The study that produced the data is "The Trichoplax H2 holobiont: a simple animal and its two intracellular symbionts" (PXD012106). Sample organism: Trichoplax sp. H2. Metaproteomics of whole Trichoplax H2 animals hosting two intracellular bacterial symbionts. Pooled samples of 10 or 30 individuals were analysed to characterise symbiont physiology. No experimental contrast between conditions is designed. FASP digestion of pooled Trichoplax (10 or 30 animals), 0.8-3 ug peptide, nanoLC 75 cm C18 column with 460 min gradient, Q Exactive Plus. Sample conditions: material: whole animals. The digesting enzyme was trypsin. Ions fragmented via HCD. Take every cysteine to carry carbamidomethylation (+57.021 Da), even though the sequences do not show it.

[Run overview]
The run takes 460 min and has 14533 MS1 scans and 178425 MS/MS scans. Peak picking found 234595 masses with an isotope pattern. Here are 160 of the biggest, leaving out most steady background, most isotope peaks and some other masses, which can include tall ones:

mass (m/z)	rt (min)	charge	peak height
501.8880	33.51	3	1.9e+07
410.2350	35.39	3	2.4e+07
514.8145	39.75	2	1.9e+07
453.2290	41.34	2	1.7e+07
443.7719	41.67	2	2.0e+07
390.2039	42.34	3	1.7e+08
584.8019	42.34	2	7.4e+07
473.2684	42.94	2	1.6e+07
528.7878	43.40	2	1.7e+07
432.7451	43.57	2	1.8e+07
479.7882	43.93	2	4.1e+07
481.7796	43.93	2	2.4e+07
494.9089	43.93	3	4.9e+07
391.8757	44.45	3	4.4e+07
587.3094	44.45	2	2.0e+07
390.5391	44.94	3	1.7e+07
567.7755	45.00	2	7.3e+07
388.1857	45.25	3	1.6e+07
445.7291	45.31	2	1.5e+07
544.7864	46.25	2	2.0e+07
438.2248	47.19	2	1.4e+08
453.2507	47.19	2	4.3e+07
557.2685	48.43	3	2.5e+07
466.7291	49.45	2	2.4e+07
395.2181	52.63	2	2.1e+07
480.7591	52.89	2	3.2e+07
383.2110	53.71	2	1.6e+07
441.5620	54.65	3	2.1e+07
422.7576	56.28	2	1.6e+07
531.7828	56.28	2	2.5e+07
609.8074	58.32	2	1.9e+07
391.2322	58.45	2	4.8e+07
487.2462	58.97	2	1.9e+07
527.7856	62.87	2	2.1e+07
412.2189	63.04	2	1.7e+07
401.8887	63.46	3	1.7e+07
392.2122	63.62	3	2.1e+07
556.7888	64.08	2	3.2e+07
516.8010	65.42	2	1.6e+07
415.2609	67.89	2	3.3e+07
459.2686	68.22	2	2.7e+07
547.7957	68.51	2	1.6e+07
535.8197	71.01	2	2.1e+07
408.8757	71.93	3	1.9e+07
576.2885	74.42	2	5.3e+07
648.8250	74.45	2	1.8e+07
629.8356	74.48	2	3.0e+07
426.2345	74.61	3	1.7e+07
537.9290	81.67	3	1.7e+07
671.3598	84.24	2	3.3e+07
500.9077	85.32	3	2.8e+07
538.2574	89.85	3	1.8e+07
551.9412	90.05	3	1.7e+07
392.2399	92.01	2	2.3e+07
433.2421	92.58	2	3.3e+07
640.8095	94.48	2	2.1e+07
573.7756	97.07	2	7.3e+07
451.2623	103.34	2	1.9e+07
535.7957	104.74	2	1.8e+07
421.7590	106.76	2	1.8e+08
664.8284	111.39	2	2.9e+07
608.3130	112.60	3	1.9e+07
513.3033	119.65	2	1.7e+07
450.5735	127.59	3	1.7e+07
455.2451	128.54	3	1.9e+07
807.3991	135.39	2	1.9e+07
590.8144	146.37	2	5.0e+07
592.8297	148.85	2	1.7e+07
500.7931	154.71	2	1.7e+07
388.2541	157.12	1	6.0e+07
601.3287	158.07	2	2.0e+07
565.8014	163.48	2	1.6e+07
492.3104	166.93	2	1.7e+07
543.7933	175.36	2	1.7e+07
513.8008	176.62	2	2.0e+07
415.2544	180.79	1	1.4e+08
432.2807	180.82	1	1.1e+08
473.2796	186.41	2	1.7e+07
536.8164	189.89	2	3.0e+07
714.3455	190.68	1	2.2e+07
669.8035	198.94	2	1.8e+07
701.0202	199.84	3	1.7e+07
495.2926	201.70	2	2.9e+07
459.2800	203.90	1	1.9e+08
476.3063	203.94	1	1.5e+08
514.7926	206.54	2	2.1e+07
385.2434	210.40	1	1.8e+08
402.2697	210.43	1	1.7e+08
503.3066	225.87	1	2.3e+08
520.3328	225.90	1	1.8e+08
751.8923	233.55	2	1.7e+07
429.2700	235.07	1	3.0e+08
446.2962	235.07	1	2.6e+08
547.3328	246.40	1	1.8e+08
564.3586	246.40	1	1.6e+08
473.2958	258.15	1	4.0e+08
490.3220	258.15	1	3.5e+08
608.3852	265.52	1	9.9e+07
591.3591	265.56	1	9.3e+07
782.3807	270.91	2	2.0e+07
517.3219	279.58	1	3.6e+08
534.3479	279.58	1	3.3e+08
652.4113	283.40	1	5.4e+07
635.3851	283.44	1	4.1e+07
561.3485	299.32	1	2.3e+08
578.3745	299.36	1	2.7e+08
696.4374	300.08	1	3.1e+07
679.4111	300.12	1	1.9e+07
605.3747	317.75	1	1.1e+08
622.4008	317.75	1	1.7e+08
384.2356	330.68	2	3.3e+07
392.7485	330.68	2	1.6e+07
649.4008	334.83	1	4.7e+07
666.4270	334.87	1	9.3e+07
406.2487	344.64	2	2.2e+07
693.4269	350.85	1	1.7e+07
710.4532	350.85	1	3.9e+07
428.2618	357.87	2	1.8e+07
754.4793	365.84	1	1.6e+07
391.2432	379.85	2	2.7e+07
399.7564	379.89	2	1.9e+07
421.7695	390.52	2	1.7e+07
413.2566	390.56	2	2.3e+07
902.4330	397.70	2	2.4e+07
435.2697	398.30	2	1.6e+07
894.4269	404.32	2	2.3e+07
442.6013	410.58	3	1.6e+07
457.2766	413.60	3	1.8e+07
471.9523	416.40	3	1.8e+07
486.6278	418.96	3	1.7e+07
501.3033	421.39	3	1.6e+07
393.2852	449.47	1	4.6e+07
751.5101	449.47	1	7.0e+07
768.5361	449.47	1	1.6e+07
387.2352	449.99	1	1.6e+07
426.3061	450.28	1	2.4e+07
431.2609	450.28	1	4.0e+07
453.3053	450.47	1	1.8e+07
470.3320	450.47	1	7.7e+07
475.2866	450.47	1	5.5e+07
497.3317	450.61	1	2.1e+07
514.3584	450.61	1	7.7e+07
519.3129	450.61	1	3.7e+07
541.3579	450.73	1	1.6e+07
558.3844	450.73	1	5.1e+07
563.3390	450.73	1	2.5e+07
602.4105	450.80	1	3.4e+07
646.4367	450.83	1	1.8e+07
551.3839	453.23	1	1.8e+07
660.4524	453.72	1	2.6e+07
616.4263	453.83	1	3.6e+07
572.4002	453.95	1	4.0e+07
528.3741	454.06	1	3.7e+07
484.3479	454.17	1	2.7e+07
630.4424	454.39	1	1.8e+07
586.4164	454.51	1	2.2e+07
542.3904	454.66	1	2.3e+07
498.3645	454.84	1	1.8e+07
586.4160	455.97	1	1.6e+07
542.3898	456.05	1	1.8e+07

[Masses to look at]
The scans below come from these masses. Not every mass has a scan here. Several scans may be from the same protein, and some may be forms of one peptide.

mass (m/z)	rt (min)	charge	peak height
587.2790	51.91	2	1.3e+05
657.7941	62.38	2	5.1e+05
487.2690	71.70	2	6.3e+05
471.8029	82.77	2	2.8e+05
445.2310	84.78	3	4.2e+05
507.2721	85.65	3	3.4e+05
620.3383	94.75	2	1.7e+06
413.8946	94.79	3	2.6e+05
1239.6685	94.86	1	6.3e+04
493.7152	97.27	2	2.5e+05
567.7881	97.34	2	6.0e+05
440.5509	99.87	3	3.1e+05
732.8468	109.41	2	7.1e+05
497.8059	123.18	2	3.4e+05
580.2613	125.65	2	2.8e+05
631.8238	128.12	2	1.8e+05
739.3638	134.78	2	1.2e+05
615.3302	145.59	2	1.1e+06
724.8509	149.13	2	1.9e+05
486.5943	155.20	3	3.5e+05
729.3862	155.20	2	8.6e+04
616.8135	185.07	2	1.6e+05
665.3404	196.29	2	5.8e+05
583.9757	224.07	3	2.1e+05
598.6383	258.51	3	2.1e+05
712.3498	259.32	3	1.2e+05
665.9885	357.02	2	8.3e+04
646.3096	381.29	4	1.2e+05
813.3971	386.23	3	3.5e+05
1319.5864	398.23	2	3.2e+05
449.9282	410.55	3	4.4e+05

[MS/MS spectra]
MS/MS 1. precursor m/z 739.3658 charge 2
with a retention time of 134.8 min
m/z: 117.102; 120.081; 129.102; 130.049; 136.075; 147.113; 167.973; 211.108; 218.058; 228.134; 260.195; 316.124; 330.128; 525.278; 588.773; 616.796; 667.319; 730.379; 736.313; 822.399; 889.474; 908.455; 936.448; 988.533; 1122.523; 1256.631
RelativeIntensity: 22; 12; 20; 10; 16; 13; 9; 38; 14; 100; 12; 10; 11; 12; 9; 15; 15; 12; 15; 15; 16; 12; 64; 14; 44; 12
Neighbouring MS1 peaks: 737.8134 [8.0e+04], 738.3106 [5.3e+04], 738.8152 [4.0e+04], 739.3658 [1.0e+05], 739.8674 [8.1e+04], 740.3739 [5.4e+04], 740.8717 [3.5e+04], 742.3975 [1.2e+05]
Matched peaks: 147.11 = y(1) +K, 260.20 = y(2) +L, 822.40 = y(7), 936.45 = y(8) +N, 1122.52 = y(10) +SV, 228.13 = b(2) +VQ, 129.10 = y(1)-H2O, 616.80 = y(11)-H2O^2, 211.11 = b(2)-NH3, 120.08 = imm(F)
Top candidate: VQQSVNFDNADLK
Assignment confidence: 0.99
Also possible: nothing close

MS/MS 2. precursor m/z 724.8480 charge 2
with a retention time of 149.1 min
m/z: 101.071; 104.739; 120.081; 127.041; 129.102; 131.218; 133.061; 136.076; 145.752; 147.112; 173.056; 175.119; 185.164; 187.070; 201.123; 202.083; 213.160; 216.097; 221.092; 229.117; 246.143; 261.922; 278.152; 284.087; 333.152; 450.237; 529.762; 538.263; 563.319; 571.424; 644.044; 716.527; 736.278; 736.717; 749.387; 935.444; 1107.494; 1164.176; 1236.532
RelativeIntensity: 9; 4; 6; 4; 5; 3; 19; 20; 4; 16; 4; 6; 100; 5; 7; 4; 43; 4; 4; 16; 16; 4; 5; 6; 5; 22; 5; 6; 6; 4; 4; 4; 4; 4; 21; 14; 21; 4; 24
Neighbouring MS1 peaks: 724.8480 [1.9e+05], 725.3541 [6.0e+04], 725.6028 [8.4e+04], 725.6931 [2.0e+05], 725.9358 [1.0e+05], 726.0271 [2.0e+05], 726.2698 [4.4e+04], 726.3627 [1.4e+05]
Matched peaks: 147.11 = y(1) +K, 278.15 = y(2) +M, 450.24 = y(4) +TA, 563.32 = y(5) +I, 749.39 = y(7) +AD, 935.44 = y(9) +GE, 1107.49 = y(11) +GD, 1236.53 = y(12) +E, 213.16 = b(2) +LV, 129.10 = y(1)-H2O, 185.16 = a(2), 173.06 = internal GD, 187.07 = internal EG, 201.12 = internal VE-CO, 229.12 = internal VE
Top candidate: LVEGDGEADITAMK
Assignment confidence: 0.99
Also possible: nothing close

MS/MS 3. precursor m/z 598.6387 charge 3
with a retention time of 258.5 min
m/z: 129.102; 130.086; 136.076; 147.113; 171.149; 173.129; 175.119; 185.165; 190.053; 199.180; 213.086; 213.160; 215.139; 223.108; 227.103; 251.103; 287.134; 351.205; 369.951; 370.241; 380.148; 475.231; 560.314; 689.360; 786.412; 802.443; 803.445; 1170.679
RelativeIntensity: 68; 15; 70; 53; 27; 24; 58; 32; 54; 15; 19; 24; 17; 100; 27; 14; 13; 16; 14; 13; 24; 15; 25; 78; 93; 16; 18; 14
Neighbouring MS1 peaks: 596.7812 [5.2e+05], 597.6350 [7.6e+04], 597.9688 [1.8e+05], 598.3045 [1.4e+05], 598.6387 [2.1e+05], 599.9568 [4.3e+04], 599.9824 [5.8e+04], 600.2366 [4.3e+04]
Matched peaks: none
Top candidate: no confident match

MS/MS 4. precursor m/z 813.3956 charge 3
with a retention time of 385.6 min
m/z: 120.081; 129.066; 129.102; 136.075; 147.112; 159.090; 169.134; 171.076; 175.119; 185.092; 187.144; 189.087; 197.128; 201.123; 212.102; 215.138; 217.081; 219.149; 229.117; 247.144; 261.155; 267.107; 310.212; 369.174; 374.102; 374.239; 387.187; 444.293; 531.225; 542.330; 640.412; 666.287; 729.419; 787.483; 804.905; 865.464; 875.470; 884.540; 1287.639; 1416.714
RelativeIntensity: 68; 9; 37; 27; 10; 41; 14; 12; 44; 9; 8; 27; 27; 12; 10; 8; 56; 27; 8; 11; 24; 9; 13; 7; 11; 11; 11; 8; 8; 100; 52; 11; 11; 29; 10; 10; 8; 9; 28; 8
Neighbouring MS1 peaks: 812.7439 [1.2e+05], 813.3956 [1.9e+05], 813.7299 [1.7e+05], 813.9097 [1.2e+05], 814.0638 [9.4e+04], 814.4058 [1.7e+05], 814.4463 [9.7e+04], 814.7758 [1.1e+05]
Matched peaks: 147.11 = y(1) +K, 261.16 = y(3) +GG, 374.24 = y(4) +L, 542.33 = y(6) +PA, 875.47 = y(8) +FW, 1287.64 = y(11) +PEW, 217.08 = b(2) +TD, 387.19 = b(4) +IG, 129.10 = y(1)-H2O, 369.17 = b(4)-H2O, 189.09 = a(2), 201.12 = internal DI-CO, 229.12 = internal DI, 267.11 = internal HE, 120.08 = imm(F), 159.09 = imm(W)
Top candidate: TDIGVVNEGHEPEWFWPALGGK
Assignment confidence: 0.90
Also possible: nothing close

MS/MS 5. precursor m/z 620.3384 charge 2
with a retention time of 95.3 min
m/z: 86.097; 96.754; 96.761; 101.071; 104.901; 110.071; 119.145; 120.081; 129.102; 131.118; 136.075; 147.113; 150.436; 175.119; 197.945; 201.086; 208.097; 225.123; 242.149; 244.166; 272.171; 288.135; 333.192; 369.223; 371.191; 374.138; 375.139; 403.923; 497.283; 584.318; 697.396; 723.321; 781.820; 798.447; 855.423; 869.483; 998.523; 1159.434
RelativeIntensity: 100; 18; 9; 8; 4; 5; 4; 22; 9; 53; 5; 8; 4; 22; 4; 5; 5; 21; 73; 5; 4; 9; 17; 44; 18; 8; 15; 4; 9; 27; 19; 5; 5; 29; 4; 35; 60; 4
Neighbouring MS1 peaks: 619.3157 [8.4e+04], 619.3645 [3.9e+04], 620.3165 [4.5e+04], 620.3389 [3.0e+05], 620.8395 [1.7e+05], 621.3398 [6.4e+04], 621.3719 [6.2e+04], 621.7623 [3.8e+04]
Matched peaks: 175.12 = y(1) +R, 272.17 = y(2) +P, 369.22 = y(3) +P, 497.28 = y(4) +Q, 584.32 = y(5) +S, 697.40 = y(6) +L, 798.45 = y(7) +T, 869.48 = y(8) +A, 998.52 = y(9) +E, 242.15 = b(2) +LQ, 371.19 = b(3) +E, 225.12 = b(2)-NH3, 201.09 = internal EA, 86.10 = imm(L/I), 101.07 = imm(Q)
Top candidate: LQEATLSQPPR
Assignment confidence: 0.99
Also possible: nothing close

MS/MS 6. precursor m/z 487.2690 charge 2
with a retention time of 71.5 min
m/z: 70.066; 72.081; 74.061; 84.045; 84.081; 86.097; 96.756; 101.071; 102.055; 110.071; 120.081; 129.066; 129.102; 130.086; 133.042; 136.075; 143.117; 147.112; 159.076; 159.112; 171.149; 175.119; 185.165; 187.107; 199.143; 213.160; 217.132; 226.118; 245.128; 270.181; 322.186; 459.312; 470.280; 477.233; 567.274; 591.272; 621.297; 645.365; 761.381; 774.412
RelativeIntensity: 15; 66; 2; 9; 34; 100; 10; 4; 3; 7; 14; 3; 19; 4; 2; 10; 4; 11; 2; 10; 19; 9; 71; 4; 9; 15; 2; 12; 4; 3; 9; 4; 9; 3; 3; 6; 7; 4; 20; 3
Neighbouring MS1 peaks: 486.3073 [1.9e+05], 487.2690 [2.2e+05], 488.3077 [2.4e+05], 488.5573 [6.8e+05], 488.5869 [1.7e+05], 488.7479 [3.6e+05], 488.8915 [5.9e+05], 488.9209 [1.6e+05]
Matched peaks: 147.11 = y(1) +K, 477.23 = y(4) +SNE, 591.27 = y(5) +N, 761.38 = y(7) +GL, 213.16 = b(2) +LV, 270.18 = b(3) +G, 129.10 = y(1)-H2O, 130.09 = y(1)-NH3, 185.17 = a(2), 72.08 = imm(V), 84.05 = imm(E-H2O), 84.08 = imm(K-NH3), 86.10 = imm(L/I), 102.06 = imm(E)
Top candidate: LVGLNSNEK
Assignment confidence: 0.99
Also possible: nothing close

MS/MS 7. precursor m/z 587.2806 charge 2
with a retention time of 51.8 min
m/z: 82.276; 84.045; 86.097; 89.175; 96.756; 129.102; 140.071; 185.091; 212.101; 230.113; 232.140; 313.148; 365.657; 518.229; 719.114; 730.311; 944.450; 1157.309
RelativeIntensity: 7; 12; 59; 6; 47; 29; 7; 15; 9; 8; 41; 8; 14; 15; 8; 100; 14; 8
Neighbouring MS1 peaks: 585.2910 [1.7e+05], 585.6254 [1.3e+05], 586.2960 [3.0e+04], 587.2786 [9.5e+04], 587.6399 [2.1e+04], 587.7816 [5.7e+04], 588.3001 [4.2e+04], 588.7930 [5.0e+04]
Matched peaks: 232.14 = y(2) +GR, 518.23 = y(5) +NGD, 730.31 = y(7) +PD, 365.66 = y(7)^2, 944.45 = y(9) +TL, 230.11 = b(2) +QT, 212.10 = b(2)-H2O, 313.15 = b(3)-H2O, 84.05 = imm(Q-NH3), 86.10 = imm(L/I)
Top candidate: QTTLPDNGDGR
Assignment confidence: 0.90
Also possible: nothing close

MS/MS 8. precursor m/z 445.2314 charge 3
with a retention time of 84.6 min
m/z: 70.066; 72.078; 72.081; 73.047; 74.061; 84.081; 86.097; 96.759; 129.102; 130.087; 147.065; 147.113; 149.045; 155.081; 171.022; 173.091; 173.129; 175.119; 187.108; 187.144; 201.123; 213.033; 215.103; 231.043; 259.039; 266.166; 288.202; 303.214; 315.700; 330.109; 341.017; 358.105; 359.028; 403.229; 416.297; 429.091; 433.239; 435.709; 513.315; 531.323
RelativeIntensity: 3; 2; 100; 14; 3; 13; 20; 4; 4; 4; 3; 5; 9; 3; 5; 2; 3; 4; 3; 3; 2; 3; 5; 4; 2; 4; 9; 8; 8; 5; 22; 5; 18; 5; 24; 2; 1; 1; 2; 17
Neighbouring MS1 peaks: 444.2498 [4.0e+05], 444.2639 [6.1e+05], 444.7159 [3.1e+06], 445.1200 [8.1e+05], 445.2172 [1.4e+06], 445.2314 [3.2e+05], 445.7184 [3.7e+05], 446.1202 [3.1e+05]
Matched peaks: 147.11 = y(1) +K, 74.06 = y(1)^2, 303.21 = y(2) +R, 416.30 = y(3) +L, 531.32 = y(4) +D, 266.17 = y(4)^2, 315.70 = y(5)^2 +V, 129.10 = y(1)-H2O, 130.09 = y(1)-NH3, 513.32 = y(4)-H2O, 330.11 = b(3)-NH3, 187.11 = internal VD-CO, 215.10 = internal VD, 72.08 = imm(V), 84.08 = imm(K-NH3), 86.10 = imm(L/I)
Top candidate: MTNEEVVDLRK
Assignment confidence: 0.99
Also possible: nothing close

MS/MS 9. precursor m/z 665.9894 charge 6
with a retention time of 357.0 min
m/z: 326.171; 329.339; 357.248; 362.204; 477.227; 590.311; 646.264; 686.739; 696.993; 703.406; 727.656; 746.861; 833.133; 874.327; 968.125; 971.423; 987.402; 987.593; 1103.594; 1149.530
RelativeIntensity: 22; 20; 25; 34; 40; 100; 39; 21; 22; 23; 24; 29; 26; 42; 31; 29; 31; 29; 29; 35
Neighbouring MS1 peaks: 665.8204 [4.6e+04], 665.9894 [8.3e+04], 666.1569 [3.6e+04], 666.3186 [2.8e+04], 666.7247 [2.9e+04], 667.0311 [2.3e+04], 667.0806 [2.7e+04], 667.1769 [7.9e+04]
Matched peaks: 362.20 = y(4), 477.23 = y(5) +D, 590.31 = y(6) +L, 703.41 = y(7) +I, 696.99 = y(18)^3, 646.26 = b(7), 1149.53 = y(11)-NH3, 971.42 = b(10)-H2O
Top candidate: ISDASGDLETTEVDEKPLKYEHLDHNDSFILDTGGK as its M+2 isotope
Assignment confidence: 0.60
Also possible: anything else, probability 0.40

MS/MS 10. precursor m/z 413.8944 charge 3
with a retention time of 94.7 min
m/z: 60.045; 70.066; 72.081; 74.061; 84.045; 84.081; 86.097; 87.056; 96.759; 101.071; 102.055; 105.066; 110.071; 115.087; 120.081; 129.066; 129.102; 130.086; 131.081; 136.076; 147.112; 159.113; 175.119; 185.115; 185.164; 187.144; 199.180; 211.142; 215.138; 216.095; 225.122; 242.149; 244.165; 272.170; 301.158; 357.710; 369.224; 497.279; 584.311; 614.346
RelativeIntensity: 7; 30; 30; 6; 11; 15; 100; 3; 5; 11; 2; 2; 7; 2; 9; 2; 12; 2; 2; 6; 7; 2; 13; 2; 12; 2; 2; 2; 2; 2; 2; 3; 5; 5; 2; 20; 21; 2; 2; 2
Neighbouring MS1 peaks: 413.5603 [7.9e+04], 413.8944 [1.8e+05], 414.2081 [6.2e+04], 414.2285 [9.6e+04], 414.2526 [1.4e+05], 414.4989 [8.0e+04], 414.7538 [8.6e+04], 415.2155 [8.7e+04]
Same neutral mass as scan 5, in a different charge state. Shared peaks include scan 5's b(2), y(1), y(2), y(3), y(4) and y(5).
Matched peaks: 175.12 = y(1) +R, 272.17 = y(2) +P, 369.22 = y(3) +P, 185.12 = y(3)^2, 497.28 = y(4) +Q, 584.31 = y(5) +S, 242.15 = b(2) +LQ, 225.12 = b(2)-NH3, 187.14 = internal TL-CO, 215.14 = internal TL, 216.10 = internal SQ, 60.05 = imm(S), 70.07 = imm(P), 74.06 = imm(T), 84.05 = imm(E-H2O), 86.10 = imm(L/I), 101.07 = imm(Q), 102.06 = imm(E)
Top candidate: LQEATLSQPPR
Assignment confidence: 0.99
Also possible: nothing close

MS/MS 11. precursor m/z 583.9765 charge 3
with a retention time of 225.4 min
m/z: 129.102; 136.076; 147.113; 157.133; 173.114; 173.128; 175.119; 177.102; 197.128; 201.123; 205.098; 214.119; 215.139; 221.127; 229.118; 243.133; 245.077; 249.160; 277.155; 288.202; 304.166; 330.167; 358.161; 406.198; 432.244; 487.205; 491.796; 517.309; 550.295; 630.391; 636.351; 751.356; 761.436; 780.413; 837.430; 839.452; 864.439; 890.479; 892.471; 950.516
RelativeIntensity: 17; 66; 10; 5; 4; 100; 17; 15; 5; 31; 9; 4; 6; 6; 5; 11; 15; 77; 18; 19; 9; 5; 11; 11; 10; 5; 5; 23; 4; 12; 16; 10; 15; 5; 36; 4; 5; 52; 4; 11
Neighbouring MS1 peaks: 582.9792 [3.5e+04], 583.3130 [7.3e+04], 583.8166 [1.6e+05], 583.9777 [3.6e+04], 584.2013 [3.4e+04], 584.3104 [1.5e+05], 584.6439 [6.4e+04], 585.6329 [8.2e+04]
Matched peaks: 175.12 = y(1) +R, 636.35 = y(5), 780.41 = y(7) +GS, 837.43 = y(8) +G, 950.52 = y(9) +L, 550.30 = y(15)^3, 201.12 = b(2) +TV, 330.17 = b(3) +E, 173.13 = a(2), 358.16 = internal ELD, 487.21 = internal ELDE
Top candidate: TVELDELLGGSPVQHR
Assignment confidence: 0.90
Also possible: nothing close
Another precursor seems to contribute: YIEMISAAIR/2 at m/z 583.82, with 277.16 = b(2), 288.20 = y(2), 406.20 = b(3), 517.31 = y(5), 630.39 = y(6), 761.44 = y(7), 890.48 = y(8)

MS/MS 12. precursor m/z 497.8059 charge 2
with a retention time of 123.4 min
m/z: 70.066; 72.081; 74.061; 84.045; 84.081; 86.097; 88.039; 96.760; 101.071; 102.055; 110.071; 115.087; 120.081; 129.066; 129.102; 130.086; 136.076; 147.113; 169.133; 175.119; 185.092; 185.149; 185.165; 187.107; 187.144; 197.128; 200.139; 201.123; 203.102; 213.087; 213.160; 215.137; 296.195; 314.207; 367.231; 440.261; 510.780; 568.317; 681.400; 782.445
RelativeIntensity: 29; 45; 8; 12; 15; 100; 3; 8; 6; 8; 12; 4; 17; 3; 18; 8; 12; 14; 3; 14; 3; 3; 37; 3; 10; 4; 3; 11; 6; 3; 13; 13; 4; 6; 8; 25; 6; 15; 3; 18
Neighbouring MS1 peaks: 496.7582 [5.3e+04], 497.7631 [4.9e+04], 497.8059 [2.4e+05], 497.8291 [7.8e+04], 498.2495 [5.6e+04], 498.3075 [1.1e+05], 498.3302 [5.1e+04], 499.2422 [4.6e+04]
Matched peaks: 175.12 = y(1) +R, 440.26 = y(4) +PPA, 568.32 = y(5) +Q, 681.40 = y(6) +L, 782.45 = y(7) +T, 213.16 = b(2) +IV, 314.21 = b(3) +T, 296.20 = b(3)-H2O, 185.17 = a(2), 187.14 = internal TL-CO, 197.13 = internal TL-H2O, 201.12 = internal VT, 215.14 = internal TL, 70.07 = imm(P), 72.08 = imm(V), 74.06 = imm(T), 84.05 = imm(Q-NH3), 86.10 = imm(L/I), 101.07 = imm(Q)
Top candidate: IVTLQPPAR
Assignment confidence: 0.99
Also possible: nothing close

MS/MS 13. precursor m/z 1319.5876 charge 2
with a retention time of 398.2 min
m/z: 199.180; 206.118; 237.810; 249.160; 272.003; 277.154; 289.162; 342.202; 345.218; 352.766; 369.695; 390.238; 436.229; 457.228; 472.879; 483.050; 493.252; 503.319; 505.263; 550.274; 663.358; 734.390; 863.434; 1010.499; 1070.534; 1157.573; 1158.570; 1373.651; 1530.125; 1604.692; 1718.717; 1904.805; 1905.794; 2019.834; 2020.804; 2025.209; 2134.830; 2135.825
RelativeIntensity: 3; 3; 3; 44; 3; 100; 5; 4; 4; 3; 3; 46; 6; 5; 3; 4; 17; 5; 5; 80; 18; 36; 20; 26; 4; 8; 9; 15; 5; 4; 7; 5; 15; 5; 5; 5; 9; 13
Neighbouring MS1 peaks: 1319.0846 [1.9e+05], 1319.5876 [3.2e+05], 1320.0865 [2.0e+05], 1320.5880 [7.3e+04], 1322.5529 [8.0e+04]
Matched peaks: 289.16 = y(2) +NR, 436.23 = y(3) +F, 493.25 = y(4) +G, 550.27 = y(5) +G, 663.36 = y(6) +L, 734.39 = y(7) +A, 863.43 = y(8) +E, 1010.50 = y(9) +F, 1157.57 = y(10) +F, 1373.65 = y(12) +SE, 1718.72 = y(15) +DDD, 1904.81 = y(17) +GE, 2019.83 = y(18) +D, 2134.83 = y(19) +D, 277.15 = b(2) +IY, 390.24 = b(3) +I, 503.32 = b(4) +I, 249.16 = a(2), 342.20 = internal IID, 457.23 = internal IIDD, 505.26 = internal YIID, 1158.57 = y(10) M+1, 1905.79 = y(17) M+1, 2135.83 = y(19) M+1
Top candidate: IYIIDDGEDDDSEFFEALGGFNR as its M+1 isotope
Assignment confidence: 0.99
Also possible: nothing close

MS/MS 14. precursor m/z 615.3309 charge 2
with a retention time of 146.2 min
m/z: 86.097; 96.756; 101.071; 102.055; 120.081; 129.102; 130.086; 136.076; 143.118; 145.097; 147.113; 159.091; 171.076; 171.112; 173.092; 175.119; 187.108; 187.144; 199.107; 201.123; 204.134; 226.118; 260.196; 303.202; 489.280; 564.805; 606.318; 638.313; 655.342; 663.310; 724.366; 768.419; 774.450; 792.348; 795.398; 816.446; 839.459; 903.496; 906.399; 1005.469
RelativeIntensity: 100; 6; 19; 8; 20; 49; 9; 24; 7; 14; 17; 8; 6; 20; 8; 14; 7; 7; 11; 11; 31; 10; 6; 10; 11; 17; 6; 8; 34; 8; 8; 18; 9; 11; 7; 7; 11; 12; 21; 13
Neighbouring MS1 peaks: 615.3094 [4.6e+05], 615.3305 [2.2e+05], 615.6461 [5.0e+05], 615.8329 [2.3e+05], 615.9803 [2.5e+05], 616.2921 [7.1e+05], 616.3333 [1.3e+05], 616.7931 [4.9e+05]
Matched peaks: 147.11 = y(1) +K, 204.13 = y(2) +G, 303.20 = y(3) +V, 489.28 = y(4) +W, 774.45 = y(7) +TAI, 903.50 = y(8) +E, 564.81 = y(10)^2 +PQ, 199.11 = b(2) +TP, 129.10 = y(1)-H2O, 130.09 = y(1)-NH3, 187.11 = y(2)-NH3, 171.11 = a(2), 606.32 = precursor-H2O^2, 145.10 = internal TA-CO, 173.09 = internal TA, 226.12 = internal PQ, 86.10 = imm(L/I), 101.07 = imm(Q), 102.06 = imm(E), 159.09 = imm(W)
Top candidate: TPQETAIWVGK
Assignment confidence: 0.95
Also possible: nothing close
Another precursor seems to contribute: DLKPSNIAVNENCELK/3 at m/z 615.31, with 260.20 = y(2), 655.34 = b(6), 663.31 = y(5), 768.42 = b(7), 839.46 = b(8), 906.40 = y(7), 1005.47 = y(8)

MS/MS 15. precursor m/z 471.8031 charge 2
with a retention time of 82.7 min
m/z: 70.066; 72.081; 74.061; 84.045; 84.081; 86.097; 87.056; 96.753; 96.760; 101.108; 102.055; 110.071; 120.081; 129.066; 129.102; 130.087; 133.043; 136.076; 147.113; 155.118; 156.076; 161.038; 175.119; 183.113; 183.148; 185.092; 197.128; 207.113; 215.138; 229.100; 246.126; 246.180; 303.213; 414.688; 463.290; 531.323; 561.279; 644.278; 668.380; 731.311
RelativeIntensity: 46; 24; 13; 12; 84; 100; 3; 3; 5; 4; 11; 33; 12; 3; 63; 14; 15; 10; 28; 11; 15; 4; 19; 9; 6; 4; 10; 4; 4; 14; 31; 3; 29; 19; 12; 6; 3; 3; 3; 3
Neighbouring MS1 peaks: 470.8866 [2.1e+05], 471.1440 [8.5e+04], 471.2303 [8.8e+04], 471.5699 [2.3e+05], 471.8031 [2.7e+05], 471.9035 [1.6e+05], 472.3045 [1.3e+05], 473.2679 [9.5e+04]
Matched peaks: 147.11 = y(1) +K, 246.18 = y(2) +V, 129.10 = y(1)-H2O, 130.09 = y(1)-NH3, 183.11 = b(2)-NH3, 101.11 = a(1), 463.29 = precursor-NH3^2, 72.08 = imm(V), 84.05 = imm(E-H2O), 84.08 = imm(K-NH3), 86.10 = imm(L/I), 102.06 = imm(E)
Top candidate: KAALELAVK
Assignment confidence: 0.90
Also possible: nothing close

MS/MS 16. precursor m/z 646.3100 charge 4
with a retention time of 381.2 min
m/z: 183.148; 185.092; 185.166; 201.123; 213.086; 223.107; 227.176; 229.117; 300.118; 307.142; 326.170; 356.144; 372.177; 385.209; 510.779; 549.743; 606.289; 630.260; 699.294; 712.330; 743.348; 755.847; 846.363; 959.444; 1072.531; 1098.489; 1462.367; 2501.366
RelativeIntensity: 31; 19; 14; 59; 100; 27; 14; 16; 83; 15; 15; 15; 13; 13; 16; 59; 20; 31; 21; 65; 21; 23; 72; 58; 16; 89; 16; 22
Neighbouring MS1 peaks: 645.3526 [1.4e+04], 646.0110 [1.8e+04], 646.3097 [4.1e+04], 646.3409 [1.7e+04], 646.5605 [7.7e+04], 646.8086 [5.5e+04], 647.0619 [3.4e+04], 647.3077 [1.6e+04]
Matched peaks: 630.26 = y(5), 743.35 = y(6) +I, 372.18 = y(6)^2, 1098.49 = y(9) +PEE, 549.74 = y(9)^2, 606.29 = y(10)^2 +L, 712.33 = y(12)^2 +PD, 755.85 = y(13)^2 +S, 699.29 = b(5), 846.36 = b(6) +F, 959.44 = b(7) +L, 1072.53 = b(8) +I, 185.09 = internal SP, 201.12 = internal IS, 213.09 = internal PD, 227.18 = internal LI, 229.12 = internal DL, 300.12 = internal SPD, 326.17 = internal PDL, 356.14 = internal PEE
Top candidate: KYDYEFLISPDLPEEIDACHK
Assignment confidence: 0.90
Also possible: nothing close

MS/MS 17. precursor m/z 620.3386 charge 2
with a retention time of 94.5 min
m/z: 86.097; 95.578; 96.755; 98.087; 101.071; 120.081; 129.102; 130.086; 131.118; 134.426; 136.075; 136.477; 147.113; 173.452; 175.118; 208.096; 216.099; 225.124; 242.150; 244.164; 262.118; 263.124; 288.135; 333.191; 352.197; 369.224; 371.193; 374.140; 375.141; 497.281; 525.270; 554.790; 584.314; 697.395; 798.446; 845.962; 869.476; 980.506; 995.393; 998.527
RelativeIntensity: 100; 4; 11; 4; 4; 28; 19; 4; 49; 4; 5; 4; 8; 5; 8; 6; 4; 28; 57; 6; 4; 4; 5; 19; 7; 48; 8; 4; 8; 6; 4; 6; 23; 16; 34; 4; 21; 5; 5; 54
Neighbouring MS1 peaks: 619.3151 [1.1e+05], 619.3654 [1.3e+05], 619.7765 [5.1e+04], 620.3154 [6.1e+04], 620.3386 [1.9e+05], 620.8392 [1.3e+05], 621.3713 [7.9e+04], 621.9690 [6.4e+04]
Same precursor as scan 5. Recurring here: scan 5's y(1), y(3), y(4), y(5), y(6), y(7), y(8) and y(9).
Matched peaks: 175.12 = y(1) +R, 369.22 = y(3) +PP, 497.28 = y(4) +Q, 584.31 = y(5) +S, 697.40 = y(6) +L, 798.45 = y(7) +T, 869.48 = y(8) +A, 998.53 = y(9) +E, 242.15 = b(2) +LQ, 371.19 = b(3) +E, 352.20 = y(3)-NH3, 980.51 = y(9)-H2O, 554.79 = y(10)-H2O^2, 225.12 = b(2)-NH3, 525.27 = b(5)-H2O, 216.10 = internal SQ, 86.10 = imm(L/I), 101.07 = imm(Q)
Top candidate: LQEATLSQPPR
Assignment confidence: 0.99
Also possible: nothing close

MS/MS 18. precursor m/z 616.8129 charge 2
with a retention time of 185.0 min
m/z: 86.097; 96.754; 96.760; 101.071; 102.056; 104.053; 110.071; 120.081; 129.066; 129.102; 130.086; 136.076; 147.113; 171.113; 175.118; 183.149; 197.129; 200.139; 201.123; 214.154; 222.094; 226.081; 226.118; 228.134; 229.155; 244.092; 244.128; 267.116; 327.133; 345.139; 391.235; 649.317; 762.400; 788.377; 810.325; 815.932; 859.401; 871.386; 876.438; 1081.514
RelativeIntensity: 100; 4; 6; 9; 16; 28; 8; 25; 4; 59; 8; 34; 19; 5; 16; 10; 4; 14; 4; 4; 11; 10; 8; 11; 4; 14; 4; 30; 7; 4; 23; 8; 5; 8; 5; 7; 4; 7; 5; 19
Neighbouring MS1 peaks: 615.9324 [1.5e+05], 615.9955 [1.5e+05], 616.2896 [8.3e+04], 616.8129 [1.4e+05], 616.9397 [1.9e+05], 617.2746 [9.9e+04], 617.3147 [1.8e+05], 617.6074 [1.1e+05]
Matched peaks: 147.11 = y(1) +K, 391.24 = y(3) +PF, 649.32 = y(5) +EE, 762.40 = y(6) +I, 876.44 = y(7) +N, 244.09 = b(2) +EN, 129.10 = y(1)-H2O, 130.09 = y(1)-NH3, 226.08 = b(2)-H2O, 102.06 = a(1), 200.14 = internal NL-CO, 228.13 = internal NL, 86.10 = imm(L/I), 120.08 = imm(F)
Top candidate: ENLNIEEPFK
Assignment confidence: 0.99
Also possible: nothing close

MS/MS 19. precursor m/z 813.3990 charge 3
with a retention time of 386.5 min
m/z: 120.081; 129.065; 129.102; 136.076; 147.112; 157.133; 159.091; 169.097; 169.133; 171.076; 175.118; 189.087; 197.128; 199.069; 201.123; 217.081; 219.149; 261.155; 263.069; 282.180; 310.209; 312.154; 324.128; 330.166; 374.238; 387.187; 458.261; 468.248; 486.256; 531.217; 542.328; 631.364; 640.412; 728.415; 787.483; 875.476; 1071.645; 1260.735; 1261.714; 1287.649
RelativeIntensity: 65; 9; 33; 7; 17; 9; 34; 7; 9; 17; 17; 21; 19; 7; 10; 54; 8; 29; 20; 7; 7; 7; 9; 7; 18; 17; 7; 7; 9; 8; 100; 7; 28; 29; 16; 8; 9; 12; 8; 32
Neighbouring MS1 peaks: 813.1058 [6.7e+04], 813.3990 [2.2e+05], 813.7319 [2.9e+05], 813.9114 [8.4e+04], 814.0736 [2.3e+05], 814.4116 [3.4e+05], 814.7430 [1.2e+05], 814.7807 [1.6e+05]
The same precursor as scan 4. Shared peaks include scan 4's b(2), b(4), y(1), y(3), y(4), y(6), y(8) and y(11).
Matched peaks: 147.11 = y(1) +K, 261.16 = y(3) +GG, 374.24 = y(4) +L, 542.33 = y(6) +PA, 875.48 = y(8) +FW, 1287.65 = y(11) +PEW, 217.08 = b(2) +TD, 330.17 = b(3) +I, 387.19 = b(4) +G, 486.26 = b(5) +V, 129.10 = y(1)-H2O, 199.07 = b(2)-H2O, 312.15 = b(3)-H2O, 468.25 = b(5)-H2O, 189.09 = a(2), 458.26 = a(5), 169.10 = internal PA, 282.18 = internal PAL, 324.13 = internal EGH, 120.08 = imm(F), 159.09 = imm(W)
Top candidate: TDIGVVNEGHEPEWFWPALGGK
Assignment confidence: 0.99
Also possible: nothing close

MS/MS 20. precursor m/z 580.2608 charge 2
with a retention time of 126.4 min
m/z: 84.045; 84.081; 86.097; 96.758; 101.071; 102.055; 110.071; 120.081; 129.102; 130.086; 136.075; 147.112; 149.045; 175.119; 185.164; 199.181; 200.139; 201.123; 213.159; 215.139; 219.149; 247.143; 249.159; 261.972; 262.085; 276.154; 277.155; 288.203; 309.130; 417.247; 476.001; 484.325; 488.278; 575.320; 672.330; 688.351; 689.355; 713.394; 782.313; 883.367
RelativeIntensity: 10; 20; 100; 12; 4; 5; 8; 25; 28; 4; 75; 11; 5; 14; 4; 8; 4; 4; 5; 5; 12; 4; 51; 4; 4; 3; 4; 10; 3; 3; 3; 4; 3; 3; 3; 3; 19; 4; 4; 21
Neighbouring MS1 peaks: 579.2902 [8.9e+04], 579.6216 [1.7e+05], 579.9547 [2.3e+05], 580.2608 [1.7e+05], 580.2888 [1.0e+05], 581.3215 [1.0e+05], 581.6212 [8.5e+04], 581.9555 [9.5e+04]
Matched peaks: 147.11 = y(1) +K, 276.15 = y(2) +E, 782.31 = y(6), 883.37 = y(7) +T, 277.16 = b(2) +YL, 129.10 = y(1)-H2O, 130.09 = y(1)-NH3, 249.16 = a(2), 215.14 = internal LT, 84.05 = imm(E-H2O), 84.08 = imm(K-NH3), 86.10 = imm(L/I), 102.06 = imm(E), 120.08 = imm(F), 136.08 = imm(Y)
Top candidate: YLTDEDFEK
Assignment confidence: 0.95
Also possible: nothing close

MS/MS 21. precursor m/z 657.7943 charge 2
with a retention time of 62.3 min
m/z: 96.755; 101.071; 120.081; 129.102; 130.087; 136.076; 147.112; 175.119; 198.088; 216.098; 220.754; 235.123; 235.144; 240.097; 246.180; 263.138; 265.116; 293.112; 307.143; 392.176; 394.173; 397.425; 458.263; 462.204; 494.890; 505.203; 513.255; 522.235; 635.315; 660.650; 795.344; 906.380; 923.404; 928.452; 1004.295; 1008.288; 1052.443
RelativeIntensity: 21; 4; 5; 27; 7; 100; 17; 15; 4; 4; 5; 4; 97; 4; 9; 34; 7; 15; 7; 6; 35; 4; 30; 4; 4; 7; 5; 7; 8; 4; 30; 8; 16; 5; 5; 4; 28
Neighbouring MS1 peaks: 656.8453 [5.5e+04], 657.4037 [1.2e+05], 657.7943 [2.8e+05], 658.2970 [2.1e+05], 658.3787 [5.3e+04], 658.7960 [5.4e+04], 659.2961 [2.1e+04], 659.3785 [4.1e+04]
Matched peaks: 147.11 = y(1) +K, 307.14 = y(2) +C, 394.17 = y(3) +S, 522.24 = y(4) +Q, 635.32 = y(5) +L, 795.34 = y(6) +C, 923.40 = y(7) +Q, 462.20 = y(7)^2, 1052.44 = y(8) +E, 263.14 = b(2) +VY, 392.18 = b(3) +E, 129.10 = y(1)-H2O, 130.09 = y(1)-NH3, 505.20 = y(4)-NH3, 906.38 = y(7)-NH3, 235.14 = a(2), 198.09 = internal QS-H2O, 216.10 = internal QS, 265.12 = internal YE-CO, 293.11 = internal YE, 101.07 = imm(Q), 136.08 = imm(Y)
Top candidate: VYEQCLQSCK
Assignment confidence: 0.99
Also possible: nothing close

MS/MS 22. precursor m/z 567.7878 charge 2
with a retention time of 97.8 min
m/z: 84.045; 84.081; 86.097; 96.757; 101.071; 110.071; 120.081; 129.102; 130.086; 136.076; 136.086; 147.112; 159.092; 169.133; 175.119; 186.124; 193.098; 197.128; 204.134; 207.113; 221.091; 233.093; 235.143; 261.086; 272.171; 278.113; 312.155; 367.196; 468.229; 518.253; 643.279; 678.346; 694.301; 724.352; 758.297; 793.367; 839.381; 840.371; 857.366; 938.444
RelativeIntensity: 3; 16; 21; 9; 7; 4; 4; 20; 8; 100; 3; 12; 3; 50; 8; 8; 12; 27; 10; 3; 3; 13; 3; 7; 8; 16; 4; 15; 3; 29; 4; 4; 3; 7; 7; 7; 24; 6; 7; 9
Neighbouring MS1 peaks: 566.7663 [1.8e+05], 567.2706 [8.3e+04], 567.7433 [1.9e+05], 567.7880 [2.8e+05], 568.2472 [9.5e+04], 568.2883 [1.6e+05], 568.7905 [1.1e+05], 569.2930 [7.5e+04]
Matched peaks: 147.11 = y(1) +K, 204.13 = y(2) +G, 367.20 = y(3) +Y, 724.35 = y(6) +EEV, 839.38 = y(7) +D, 938.44 = y(8) +V, 518.25 = y(9)^2 +P, 197.13 = b(2) +VP, 129.10 = y(1)-H2O, 130.09 = y(1)-NH3, 186.12 = y(2)-H2O, 169.13 = a(2), 193.10 = internal YG-CO, 221.09 = internal YG, 312.16 = internal PVD, 84.05 = imm(E-H2O), 84.08 = imm(K-NH3), 136.08 = imm(Y)
Top candidate: VPVDEEVYGK
Assignment confidence: 0.99
Also possible: nothing close

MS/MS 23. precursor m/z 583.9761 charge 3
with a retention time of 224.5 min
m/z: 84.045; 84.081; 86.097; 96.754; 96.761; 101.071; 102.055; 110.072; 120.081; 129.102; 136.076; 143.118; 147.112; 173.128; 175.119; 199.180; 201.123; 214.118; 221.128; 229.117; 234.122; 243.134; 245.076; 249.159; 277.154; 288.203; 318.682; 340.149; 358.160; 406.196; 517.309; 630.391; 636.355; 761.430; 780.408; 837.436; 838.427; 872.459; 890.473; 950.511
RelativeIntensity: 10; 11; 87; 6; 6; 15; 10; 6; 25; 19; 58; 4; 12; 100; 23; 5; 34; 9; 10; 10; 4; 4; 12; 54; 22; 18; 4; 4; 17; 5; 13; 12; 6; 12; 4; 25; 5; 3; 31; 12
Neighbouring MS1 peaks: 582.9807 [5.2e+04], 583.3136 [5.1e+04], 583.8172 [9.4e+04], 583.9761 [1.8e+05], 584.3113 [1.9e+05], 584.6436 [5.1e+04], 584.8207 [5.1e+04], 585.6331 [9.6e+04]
Same precursor as scan 11. Shared peaks include scan 11's b(2), y(1), y(5), y(7), y(8) and y(9).
Matched peaks: 175.12 = y(1) +R, 636.36 = y(5), 318.68 = y(5)^2, 780.41 = y(7) +GS, 837.44 = y(8) +G, 950.51 = y(9) +L, 201.12 = b(2) +TV, 173.13 = a(2), 229.12 = internal VE, 243.13 = internal EL, 245.08 = internal DE, 340.15 = internal ELD-H2O, 358.16 = internal ELD, 84.05 = imm(E-H2O), 86.10 = imm(L/I), 101.07 = imm(Q), 102.06 = imm(E), 110.07 = imm(H)
Top candidate: TVELDELLGGSPVQHR
Assignment confidence: 0.90
Also possible: nothing close
Another precursor seems to contribute: YIEMISAAIR/2 at m/z 583.82, with 277.15 = b(2), 288.20 = y(2), 406.20 = b(3), 517.31 = y(5), 630.39 = y(6), 761.43 = y(7), 890.47 = y(8)

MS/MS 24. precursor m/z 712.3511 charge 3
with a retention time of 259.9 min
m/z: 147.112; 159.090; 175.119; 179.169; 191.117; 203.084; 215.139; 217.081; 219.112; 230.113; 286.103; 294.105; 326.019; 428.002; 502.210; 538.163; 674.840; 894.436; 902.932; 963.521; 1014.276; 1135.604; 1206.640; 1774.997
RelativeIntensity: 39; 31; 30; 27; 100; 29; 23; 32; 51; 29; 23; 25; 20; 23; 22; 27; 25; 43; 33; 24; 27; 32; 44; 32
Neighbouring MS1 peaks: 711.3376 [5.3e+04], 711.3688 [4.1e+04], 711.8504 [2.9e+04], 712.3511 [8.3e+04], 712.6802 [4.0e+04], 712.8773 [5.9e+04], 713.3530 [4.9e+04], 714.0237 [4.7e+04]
Matched peaks: none
Top candidate: unknown

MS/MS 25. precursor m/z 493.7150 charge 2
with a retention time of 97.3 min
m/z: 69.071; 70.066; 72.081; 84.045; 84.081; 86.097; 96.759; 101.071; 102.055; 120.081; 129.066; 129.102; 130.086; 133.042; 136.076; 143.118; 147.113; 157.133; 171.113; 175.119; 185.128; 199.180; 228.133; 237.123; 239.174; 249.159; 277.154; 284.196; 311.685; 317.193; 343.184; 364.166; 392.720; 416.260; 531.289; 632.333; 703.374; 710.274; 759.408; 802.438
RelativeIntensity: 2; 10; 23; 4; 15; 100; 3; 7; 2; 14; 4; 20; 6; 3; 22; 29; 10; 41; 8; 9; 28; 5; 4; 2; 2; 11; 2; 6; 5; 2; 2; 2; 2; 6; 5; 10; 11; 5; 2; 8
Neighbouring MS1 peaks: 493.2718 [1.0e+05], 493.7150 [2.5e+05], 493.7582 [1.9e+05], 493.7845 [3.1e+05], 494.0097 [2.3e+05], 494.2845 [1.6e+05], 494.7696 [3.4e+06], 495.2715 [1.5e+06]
Matched peaks: 147.11 = y(1) +K, 364.17 = y(3) +CG, 710.27 = y(5) +CW, 277.15 = b(2) +IY, 129.10 = y(1)-H2O, 130.09 = y(1)-NH3, 249.16 = a(2), 84.08 = imm(K-NH3), 86.10 = imm(L/I), 133.04 = imm(C(cam)), 136.08 = imm(Y)
Top candidate: IYCWCGK
Assignment confidence: 0.70
Also possible: anything else, probability 0.30
Another precursor seems to contribute: AIVATDVAAR/2 at m/z 493.79, with 175.12 = y(1), 185.13 = b(2), 284.20 = b(3), 317.19 = y(3), 416.26 = y(4), 531.29 = y(5), 632.33 = y(6), 703.37 = y(7), 802.44 = y(8)

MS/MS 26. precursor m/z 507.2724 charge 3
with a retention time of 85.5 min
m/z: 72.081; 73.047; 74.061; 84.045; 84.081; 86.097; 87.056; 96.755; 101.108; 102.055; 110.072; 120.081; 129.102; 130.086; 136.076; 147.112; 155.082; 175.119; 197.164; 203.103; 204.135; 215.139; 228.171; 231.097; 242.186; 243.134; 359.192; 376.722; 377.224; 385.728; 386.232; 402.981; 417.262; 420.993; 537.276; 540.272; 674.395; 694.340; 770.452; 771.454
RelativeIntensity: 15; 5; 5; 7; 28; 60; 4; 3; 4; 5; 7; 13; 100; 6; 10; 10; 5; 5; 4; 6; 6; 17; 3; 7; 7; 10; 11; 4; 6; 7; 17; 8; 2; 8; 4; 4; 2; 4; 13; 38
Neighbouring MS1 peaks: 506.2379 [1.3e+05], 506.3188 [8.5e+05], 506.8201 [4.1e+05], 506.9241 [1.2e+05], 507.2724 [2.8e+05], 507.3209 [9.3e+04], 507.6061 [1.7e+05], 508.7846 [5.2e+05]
Matched peaks: 147.11 = y(1) +K, 74.06 = y(1)^2, 204.14 = y(2) +G, 694.34 = y(6), 540.27 = y(9)^2 +KQE, 243.13 = b(2) +LE, 129.10 = y(1)-H2O, 130.09 = y(1)-NH3, 215.14 = a(2), 72.08 = imm(V), 84.05 = imm(E-H2O), 84.08 = imm(K-NH3), 86.10 = imm(L/I), 101.11 = imm(K), 102.06 = imm(E), 136.08 = imm(Y)
Top candidate: LEVVKQEPETYGK
Assignment confidence: 0.90
Also possible: nothing close

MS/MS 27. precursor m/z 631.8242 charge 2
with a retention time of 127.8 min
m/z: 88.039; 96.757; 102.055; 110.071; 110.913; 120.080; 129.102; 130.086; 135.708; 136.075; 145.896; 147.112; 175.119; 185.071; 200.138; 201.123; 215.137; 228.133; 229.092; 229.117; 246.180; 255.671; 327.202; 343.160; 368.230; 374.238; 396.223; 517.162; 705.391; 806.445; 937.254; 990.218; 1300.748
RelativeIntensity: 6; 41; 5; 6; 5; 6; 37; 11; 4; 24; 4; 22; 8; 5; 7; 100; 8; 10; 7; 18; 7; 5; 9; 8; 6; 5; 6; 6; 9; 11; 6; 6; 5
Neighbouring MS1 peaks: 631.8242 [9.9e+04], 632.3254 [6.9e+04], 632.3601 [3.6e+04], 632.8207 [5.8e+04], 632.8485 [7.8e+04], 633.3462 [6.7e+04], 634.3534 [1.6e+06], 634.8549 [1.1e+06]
Matched peaks: 147.11 = y(1) +K, 246.18 = y(2) +V, 374.24 = y(3) +Q, 705.39 = y(6) +TMV, 806.45 = y(7) +T, 229.12 = b(2) +DI, 343.16 = b(3) +N, 129.10 = y(1)-H2O, 130.09 = y(1)-NH3, 88.04 = a(1), 201.12 = a(2), 200.14 = internal IN-CO, 228.13 = internal IN, 229.09 = internal NN, 327.20 = internal VQV
Top candidate: DINNTTMVQVK
Assignment confidence: 0.99
Also possible: nothing close

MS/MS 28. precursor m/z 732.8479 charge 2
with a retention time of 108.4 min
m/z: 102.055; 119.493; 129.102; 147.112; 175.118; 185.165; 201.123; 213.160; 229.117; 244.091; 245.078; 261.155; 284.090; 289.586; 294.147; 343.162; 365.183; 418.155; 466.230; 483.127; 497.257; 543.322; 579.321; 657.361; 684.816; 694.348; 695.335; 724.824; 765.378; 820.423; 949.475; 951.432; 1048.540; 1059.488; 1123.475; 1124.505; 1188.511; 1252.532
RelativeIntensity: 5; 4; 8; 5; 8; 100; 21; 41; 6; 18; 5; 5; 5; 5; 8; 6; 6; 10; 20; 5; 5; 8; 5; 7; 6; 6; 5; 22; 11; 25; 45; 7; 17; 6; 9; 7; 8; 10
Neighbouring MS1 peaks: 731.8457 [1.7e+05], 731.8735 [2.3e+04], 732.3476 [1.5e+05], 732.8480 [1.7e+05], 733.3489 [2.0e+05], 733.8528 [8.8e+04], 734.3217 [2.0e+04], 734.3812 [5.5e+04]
Against scan 2, this peptide measures about 16.00 Da heavier. The peaks in common include scan 2's b(2) and y(1). Moved by the same mass: scan 2's y(2) to 294.15, y(4) to 466.23, y(5) to 579.32, y(7) to 765.38, y(9) to 951.43.
Matched peaks: 147.11 = y(1) +K, 294.15 = y(2) +M[Oxidation], 365.18 = y(3) +A, 466.23 = y(4) +T, 579.32 = y(5) +I, 694.35 = y(6) +D, 765.38 = y(7) +A, 951.43 = y(9) +GE, 1123.48 = y(11) +GD, 1252.53 = y(12) +E, 213.16 = b(2) +LV, 129.10 = y(1)-H2O, 1059.49 = y(11)-CH4SO, 185.17 = a(2), 201.12 = internal VE-CO, 229.12 = internal VE, 102.06 = imm(E)
Top candidate: LVEGDGEADITAM[Oxidation]K
Assignment confidence: 0.99
Also possible: nothing close

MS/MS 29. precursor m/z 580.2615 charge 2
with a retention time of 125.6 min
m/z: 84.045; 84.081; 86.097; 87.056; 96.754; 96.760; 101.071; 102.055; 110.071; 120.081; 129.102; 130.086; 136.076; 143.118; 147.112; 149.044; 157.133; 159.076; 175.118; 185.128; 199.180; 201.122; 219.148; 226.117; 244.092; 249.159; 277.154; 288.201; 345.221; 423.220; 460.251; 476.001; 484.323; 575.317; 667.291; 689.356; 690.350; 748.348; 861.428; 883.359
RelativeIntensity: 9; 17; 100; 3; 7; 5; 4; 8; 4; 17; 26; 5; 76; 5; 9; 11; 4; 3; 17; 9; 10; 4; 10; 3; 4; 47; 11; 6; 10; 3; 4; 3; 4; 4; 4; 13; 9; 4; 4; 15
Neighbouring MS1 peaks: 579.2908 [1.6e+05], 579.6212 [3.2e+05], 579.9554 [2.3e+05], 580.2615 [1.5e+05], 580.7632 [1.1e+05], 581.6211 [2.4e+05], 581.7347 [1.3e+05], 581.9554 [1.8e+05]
Same precursor as scan 20. The peaks in common include scan 20's b(2), y(1) and y(7).
Matched peaks: 147.11 = y(1) +K, 423.22 = y(3) +FE, 667.29 = y(5) +ED, 883.36 = y(7) +TD, 277.15 = b(2) +YL, 129.10 = y(1)-H2O, 130.09 = y(1)-NH3, 249.16 = a(2), 84.05 = imm(E-H2O), 84.08 = imm(K-NH3), 86.10 = imm(L/I), 102.06 = imm(E), 120.08 = imm(F), 136.08 = imm(Y)
Top candidate: YLTDEDFEK
Assignment confidence: 0.90
Also possible: nothing close

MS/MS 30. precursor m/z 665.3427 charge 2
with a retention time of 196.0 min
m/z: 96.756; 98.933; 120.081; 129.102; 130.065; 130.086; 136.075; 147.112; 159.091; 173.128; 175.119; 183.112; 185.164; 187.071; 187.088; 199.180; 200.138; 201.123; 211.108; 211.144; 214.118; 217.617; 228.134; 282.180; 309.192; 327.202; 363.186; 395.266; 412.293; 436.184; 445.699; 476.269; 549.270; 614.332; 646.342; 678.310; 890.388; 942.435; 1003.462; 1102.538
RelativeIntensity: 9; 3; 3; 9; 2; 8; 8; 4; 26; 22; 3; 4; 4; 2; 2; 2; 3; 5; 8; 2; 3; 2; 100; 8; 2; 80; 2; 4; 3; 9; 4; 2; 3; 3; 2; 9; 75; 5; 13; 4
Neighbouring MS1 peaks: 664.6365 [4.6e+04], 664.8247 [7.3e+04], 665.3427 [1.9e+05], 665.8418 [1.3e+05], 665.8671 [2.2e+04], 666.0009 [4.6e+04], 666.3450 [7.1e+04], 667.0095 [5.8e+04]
Matched peaks: 147.11 = y(1) +K, 436.18 = y(3) +CE, 549.27 = y(4) +L, 678.31 = y(5) +E, 890.39 = y(7) +PD, 445.70 = y(7)^2, 1003.46 = y(8) +I, 1102.54 = y(9) +V, 228.13 = b(2) +LN, 327.20 = b(3) +V, 129.10 = y(1)-H2O, 130.09 = y(1)-NH3, 211.11 = b(2)-NH3, 309.19 = b(3)-H2O, 200.14 = a(2), 211.14 = internal IP, 214.12 = internal NV
Top candidate: LNVIPDELCEK
Assignment confidence: 0.99
Also possible: nothing close

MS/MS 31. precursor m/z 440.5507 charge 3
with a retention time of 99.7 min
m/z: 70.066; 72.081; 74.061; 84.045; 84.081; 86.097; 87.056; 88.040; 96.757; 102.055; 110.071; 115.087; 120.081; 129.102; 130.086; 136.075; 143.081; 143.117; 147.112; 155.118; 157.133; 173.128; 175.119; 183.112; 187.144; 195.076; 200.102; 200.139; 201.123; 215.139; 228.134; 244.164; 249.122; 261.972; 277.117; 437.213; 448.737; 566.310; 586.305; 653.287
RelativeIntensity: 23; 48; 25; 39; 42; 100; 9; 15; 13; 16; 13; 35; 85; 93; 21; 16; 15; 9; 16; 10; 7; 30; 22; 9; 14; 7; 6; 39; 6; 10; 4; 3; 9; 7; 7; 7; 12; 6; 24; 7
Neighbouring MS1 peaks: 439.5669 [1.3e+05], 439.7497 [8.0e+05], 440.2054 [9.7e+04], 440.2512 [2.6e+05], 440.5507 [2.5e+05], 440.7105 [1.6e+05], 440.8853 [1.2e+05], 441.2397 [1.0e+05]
Matched peaks: 175.12 = y(1) +R, 586.31 = y(4) +PQW, 448.74 = y(7)-H2O^2, 102.06 = a(1), 70.07 = imm(P), 84.05 = imm(E-H2O), 84.08 = imm(K-NH3), 120.08 = imm(F)
Top candidate: EEFEAKPQWR
Assignment confidence: 0.60
Also possible: anything else, probability 0.40

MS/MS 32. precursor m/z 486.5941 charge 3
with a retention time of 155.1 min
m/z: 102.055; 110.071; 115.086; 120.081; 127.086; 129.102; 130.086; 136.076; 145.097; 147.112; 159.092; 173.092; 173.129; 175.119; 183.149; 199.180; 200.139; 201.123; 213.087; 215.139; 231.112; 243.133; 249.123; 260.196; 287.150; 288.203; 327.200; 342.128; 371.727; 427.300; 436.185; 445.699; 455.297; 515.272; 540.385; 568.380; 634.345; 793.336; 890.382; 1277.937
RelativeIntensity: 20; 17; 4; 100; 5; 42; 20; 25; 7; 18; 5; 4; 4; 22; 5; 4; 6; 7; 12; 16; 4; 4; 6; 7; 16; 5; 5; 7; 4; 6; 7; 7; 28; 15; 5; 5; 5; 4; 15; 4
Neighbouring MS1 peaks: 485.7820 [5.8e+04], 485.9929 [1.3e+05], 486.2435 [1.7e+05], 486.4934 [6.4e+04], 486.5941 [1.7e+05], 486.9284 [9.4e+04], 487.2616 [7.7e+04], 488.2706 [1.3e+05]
Compared with scan 30, the neutral mass is about 128.09 Da heavier. Shared peaks include that scan's y(1), y(3), y(7) and y(7)^2. Shifted by that mass: scan 30's b(3) to 455.30 (b(4) here).
Matched peaks: 147.11 = y(1) +K, 436.19 = y(3) +CE, 793.34 = y(6) +DEL, 890.38 = y(7) +P, 445.70 = y(7)^2, 455.30 = b(4), 568.38 = b(5) +I, 129.10 = y(1)-H2O, 130.09 = y(1)-NH3, 427.30 = a(4), 540.39 = a(5), 327.20 = internal LNV, 342.13 = internal PDE, 102.06 = imm(E)
Top candidate: KLNVIPDELCEK
Assignment confidence: 0.90
Also possible: nothing close

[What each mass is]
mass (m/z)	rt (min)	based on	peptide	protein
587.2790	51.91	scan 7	QTTLPDNGDGR	HP domain-containing protein (B3S5C5)
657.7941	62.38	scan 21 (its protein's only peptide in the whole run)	VYEQCLQSCK	Low molecular weight phosphotyrosine protein phosphatase (B3RLD4) (rests on one peptide)
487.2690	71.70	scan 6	LVGLNSNEK	Class II aldolase/adducin N-terminal domain-containing protein (B3S6Q8)
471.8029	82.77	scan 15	KAALELAVK	HP domain-containing protein (B3S5C5)
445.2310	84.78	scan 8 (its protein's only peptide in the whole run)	MTNEEVVDLRK	Uncharacterized protein (B3RW96) (rests on one peptide)
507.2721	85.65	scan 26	LEVVKQEPETYGK	HP domain-containing protein (B3S5C5)
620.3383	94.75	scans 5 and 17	LQEATLSQPPR	HP domain-containing protein (B3S5C5)
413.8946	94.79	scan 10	LQEATLSQPPR	HP domain-containing protein (B3S5C5)
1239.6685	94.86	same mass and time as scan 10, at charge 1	LQEATLSQPPR	HP domain-containing protein (B3S5C5)
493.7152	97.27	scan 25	IYCWCGK (uncertain)	HP domain-containing protein (B3S5C5), if the peptide is right
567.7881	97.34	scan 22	VPVDEEVYGK	HP domain-containing protein (B3S5C5)
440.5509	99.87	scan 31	EEFEAKPQWR (uncertain)	HP domain-containing protein (B3S5C5), if the peptide is right
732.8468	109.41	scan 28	LVEGDGEADITAM[Oxidation]K	Class II aldolase/adducin N-terminal domain-containing protein (B3S6Q8)
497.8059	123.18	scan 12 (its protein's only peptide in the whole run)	IVTLQPPAR	Uncharacterized protein (B3S891) (rests on one peptide)
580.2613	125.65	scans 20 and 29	YLTDEDFEK	HP domain-containing protein (B3S5C5)
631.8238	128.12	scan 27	DINNTTMVQVK	HP domain-containing protein (B3S5C5)
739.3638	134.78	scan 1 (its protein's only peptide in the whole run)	VQQSVNFDNADLK	Uncharacterized protein (B3S1E0) (rests on one peptide)
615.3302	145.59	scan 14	TPQETAIWVGK	HP domain-containing protein (B3S5C5)
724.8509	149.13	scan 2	LVEGDGEADITAMK	Class II aldolase/adducin N-terminal domain-containing protein (B3S6Q8)
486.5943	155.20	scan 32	KLNVIPDELCEK	Class II aldolase/adducin N-terminal domain-containing protein (B3S6Q8)
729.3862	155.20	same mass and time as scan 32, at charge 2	KLNVIPDELCEK	Class II aldolase/adducin N-terminal domain-containing protein (B3S6Q8)
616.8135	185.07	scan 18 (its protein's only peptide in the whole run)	ENLNIEEPFK	Intraflagellar transport protein 27 homolog (B3S9A2) (rests on one peptide)
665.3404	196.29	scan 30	LNVIPDELCEK	Class II aldolase/adducin N-terminal domain-containing protein (B3S6Q8)
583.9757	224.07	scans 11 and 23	TVELDELLGGSPVQHR	HP domain-containing protein (B3S5C5)
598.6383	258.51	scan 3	not assigned	-
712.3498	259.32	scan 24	not assigned	-
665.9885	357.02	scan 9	ISDASGDLETTEVDEKPLKYEHLDHNDSFILDTGGK as its M+2 isotope (uncertain)	HP domain-containing protein (B3S5C5), if the peptide is right
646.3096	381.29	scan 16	KYDYEFLISPDLPEEIDACHK	HP domain-containing protein (B3S5C5)
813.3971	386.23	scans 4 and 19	TDIGVVNEGHEPEWFWPALGGK	HP domain-containing protein (B3S5C5)
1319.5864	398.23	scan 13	IYIIDDGEDDDSEFFEALGGFNR as its M+1 isotope	HP domain-containing protein (B3S5C5)
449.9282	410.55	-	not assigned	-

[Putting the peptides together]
- Scans 2, 6, 28, 30 and 32: 4 peptides of Class II aldolase/adducin N-terminal domain-containing protein (TRIADDRAFT_64226, B3S6Q8, Trichoplax adhaerens). These scans cover residues 99-121 and 238-249 of its 280 residues.
- Scans 4, 5, 7, 10, 11, 13, 14, 15, 16, 17, 19, 20, 22, 23, 26, 27 and 29: 12 peptides of HP domain-containing protein (TRIADDRAFT_29352, B3S5C5, Trichoplax adhaerens). These scans cover residues 23-35, 78-93, 203-225, 383-393, 405-414, 542-552, 573-594, 603-613, 666-674, 684-694, 756-776 and 779-787 of its 814 residues. Scans 9, 25 and 31 may belong here too.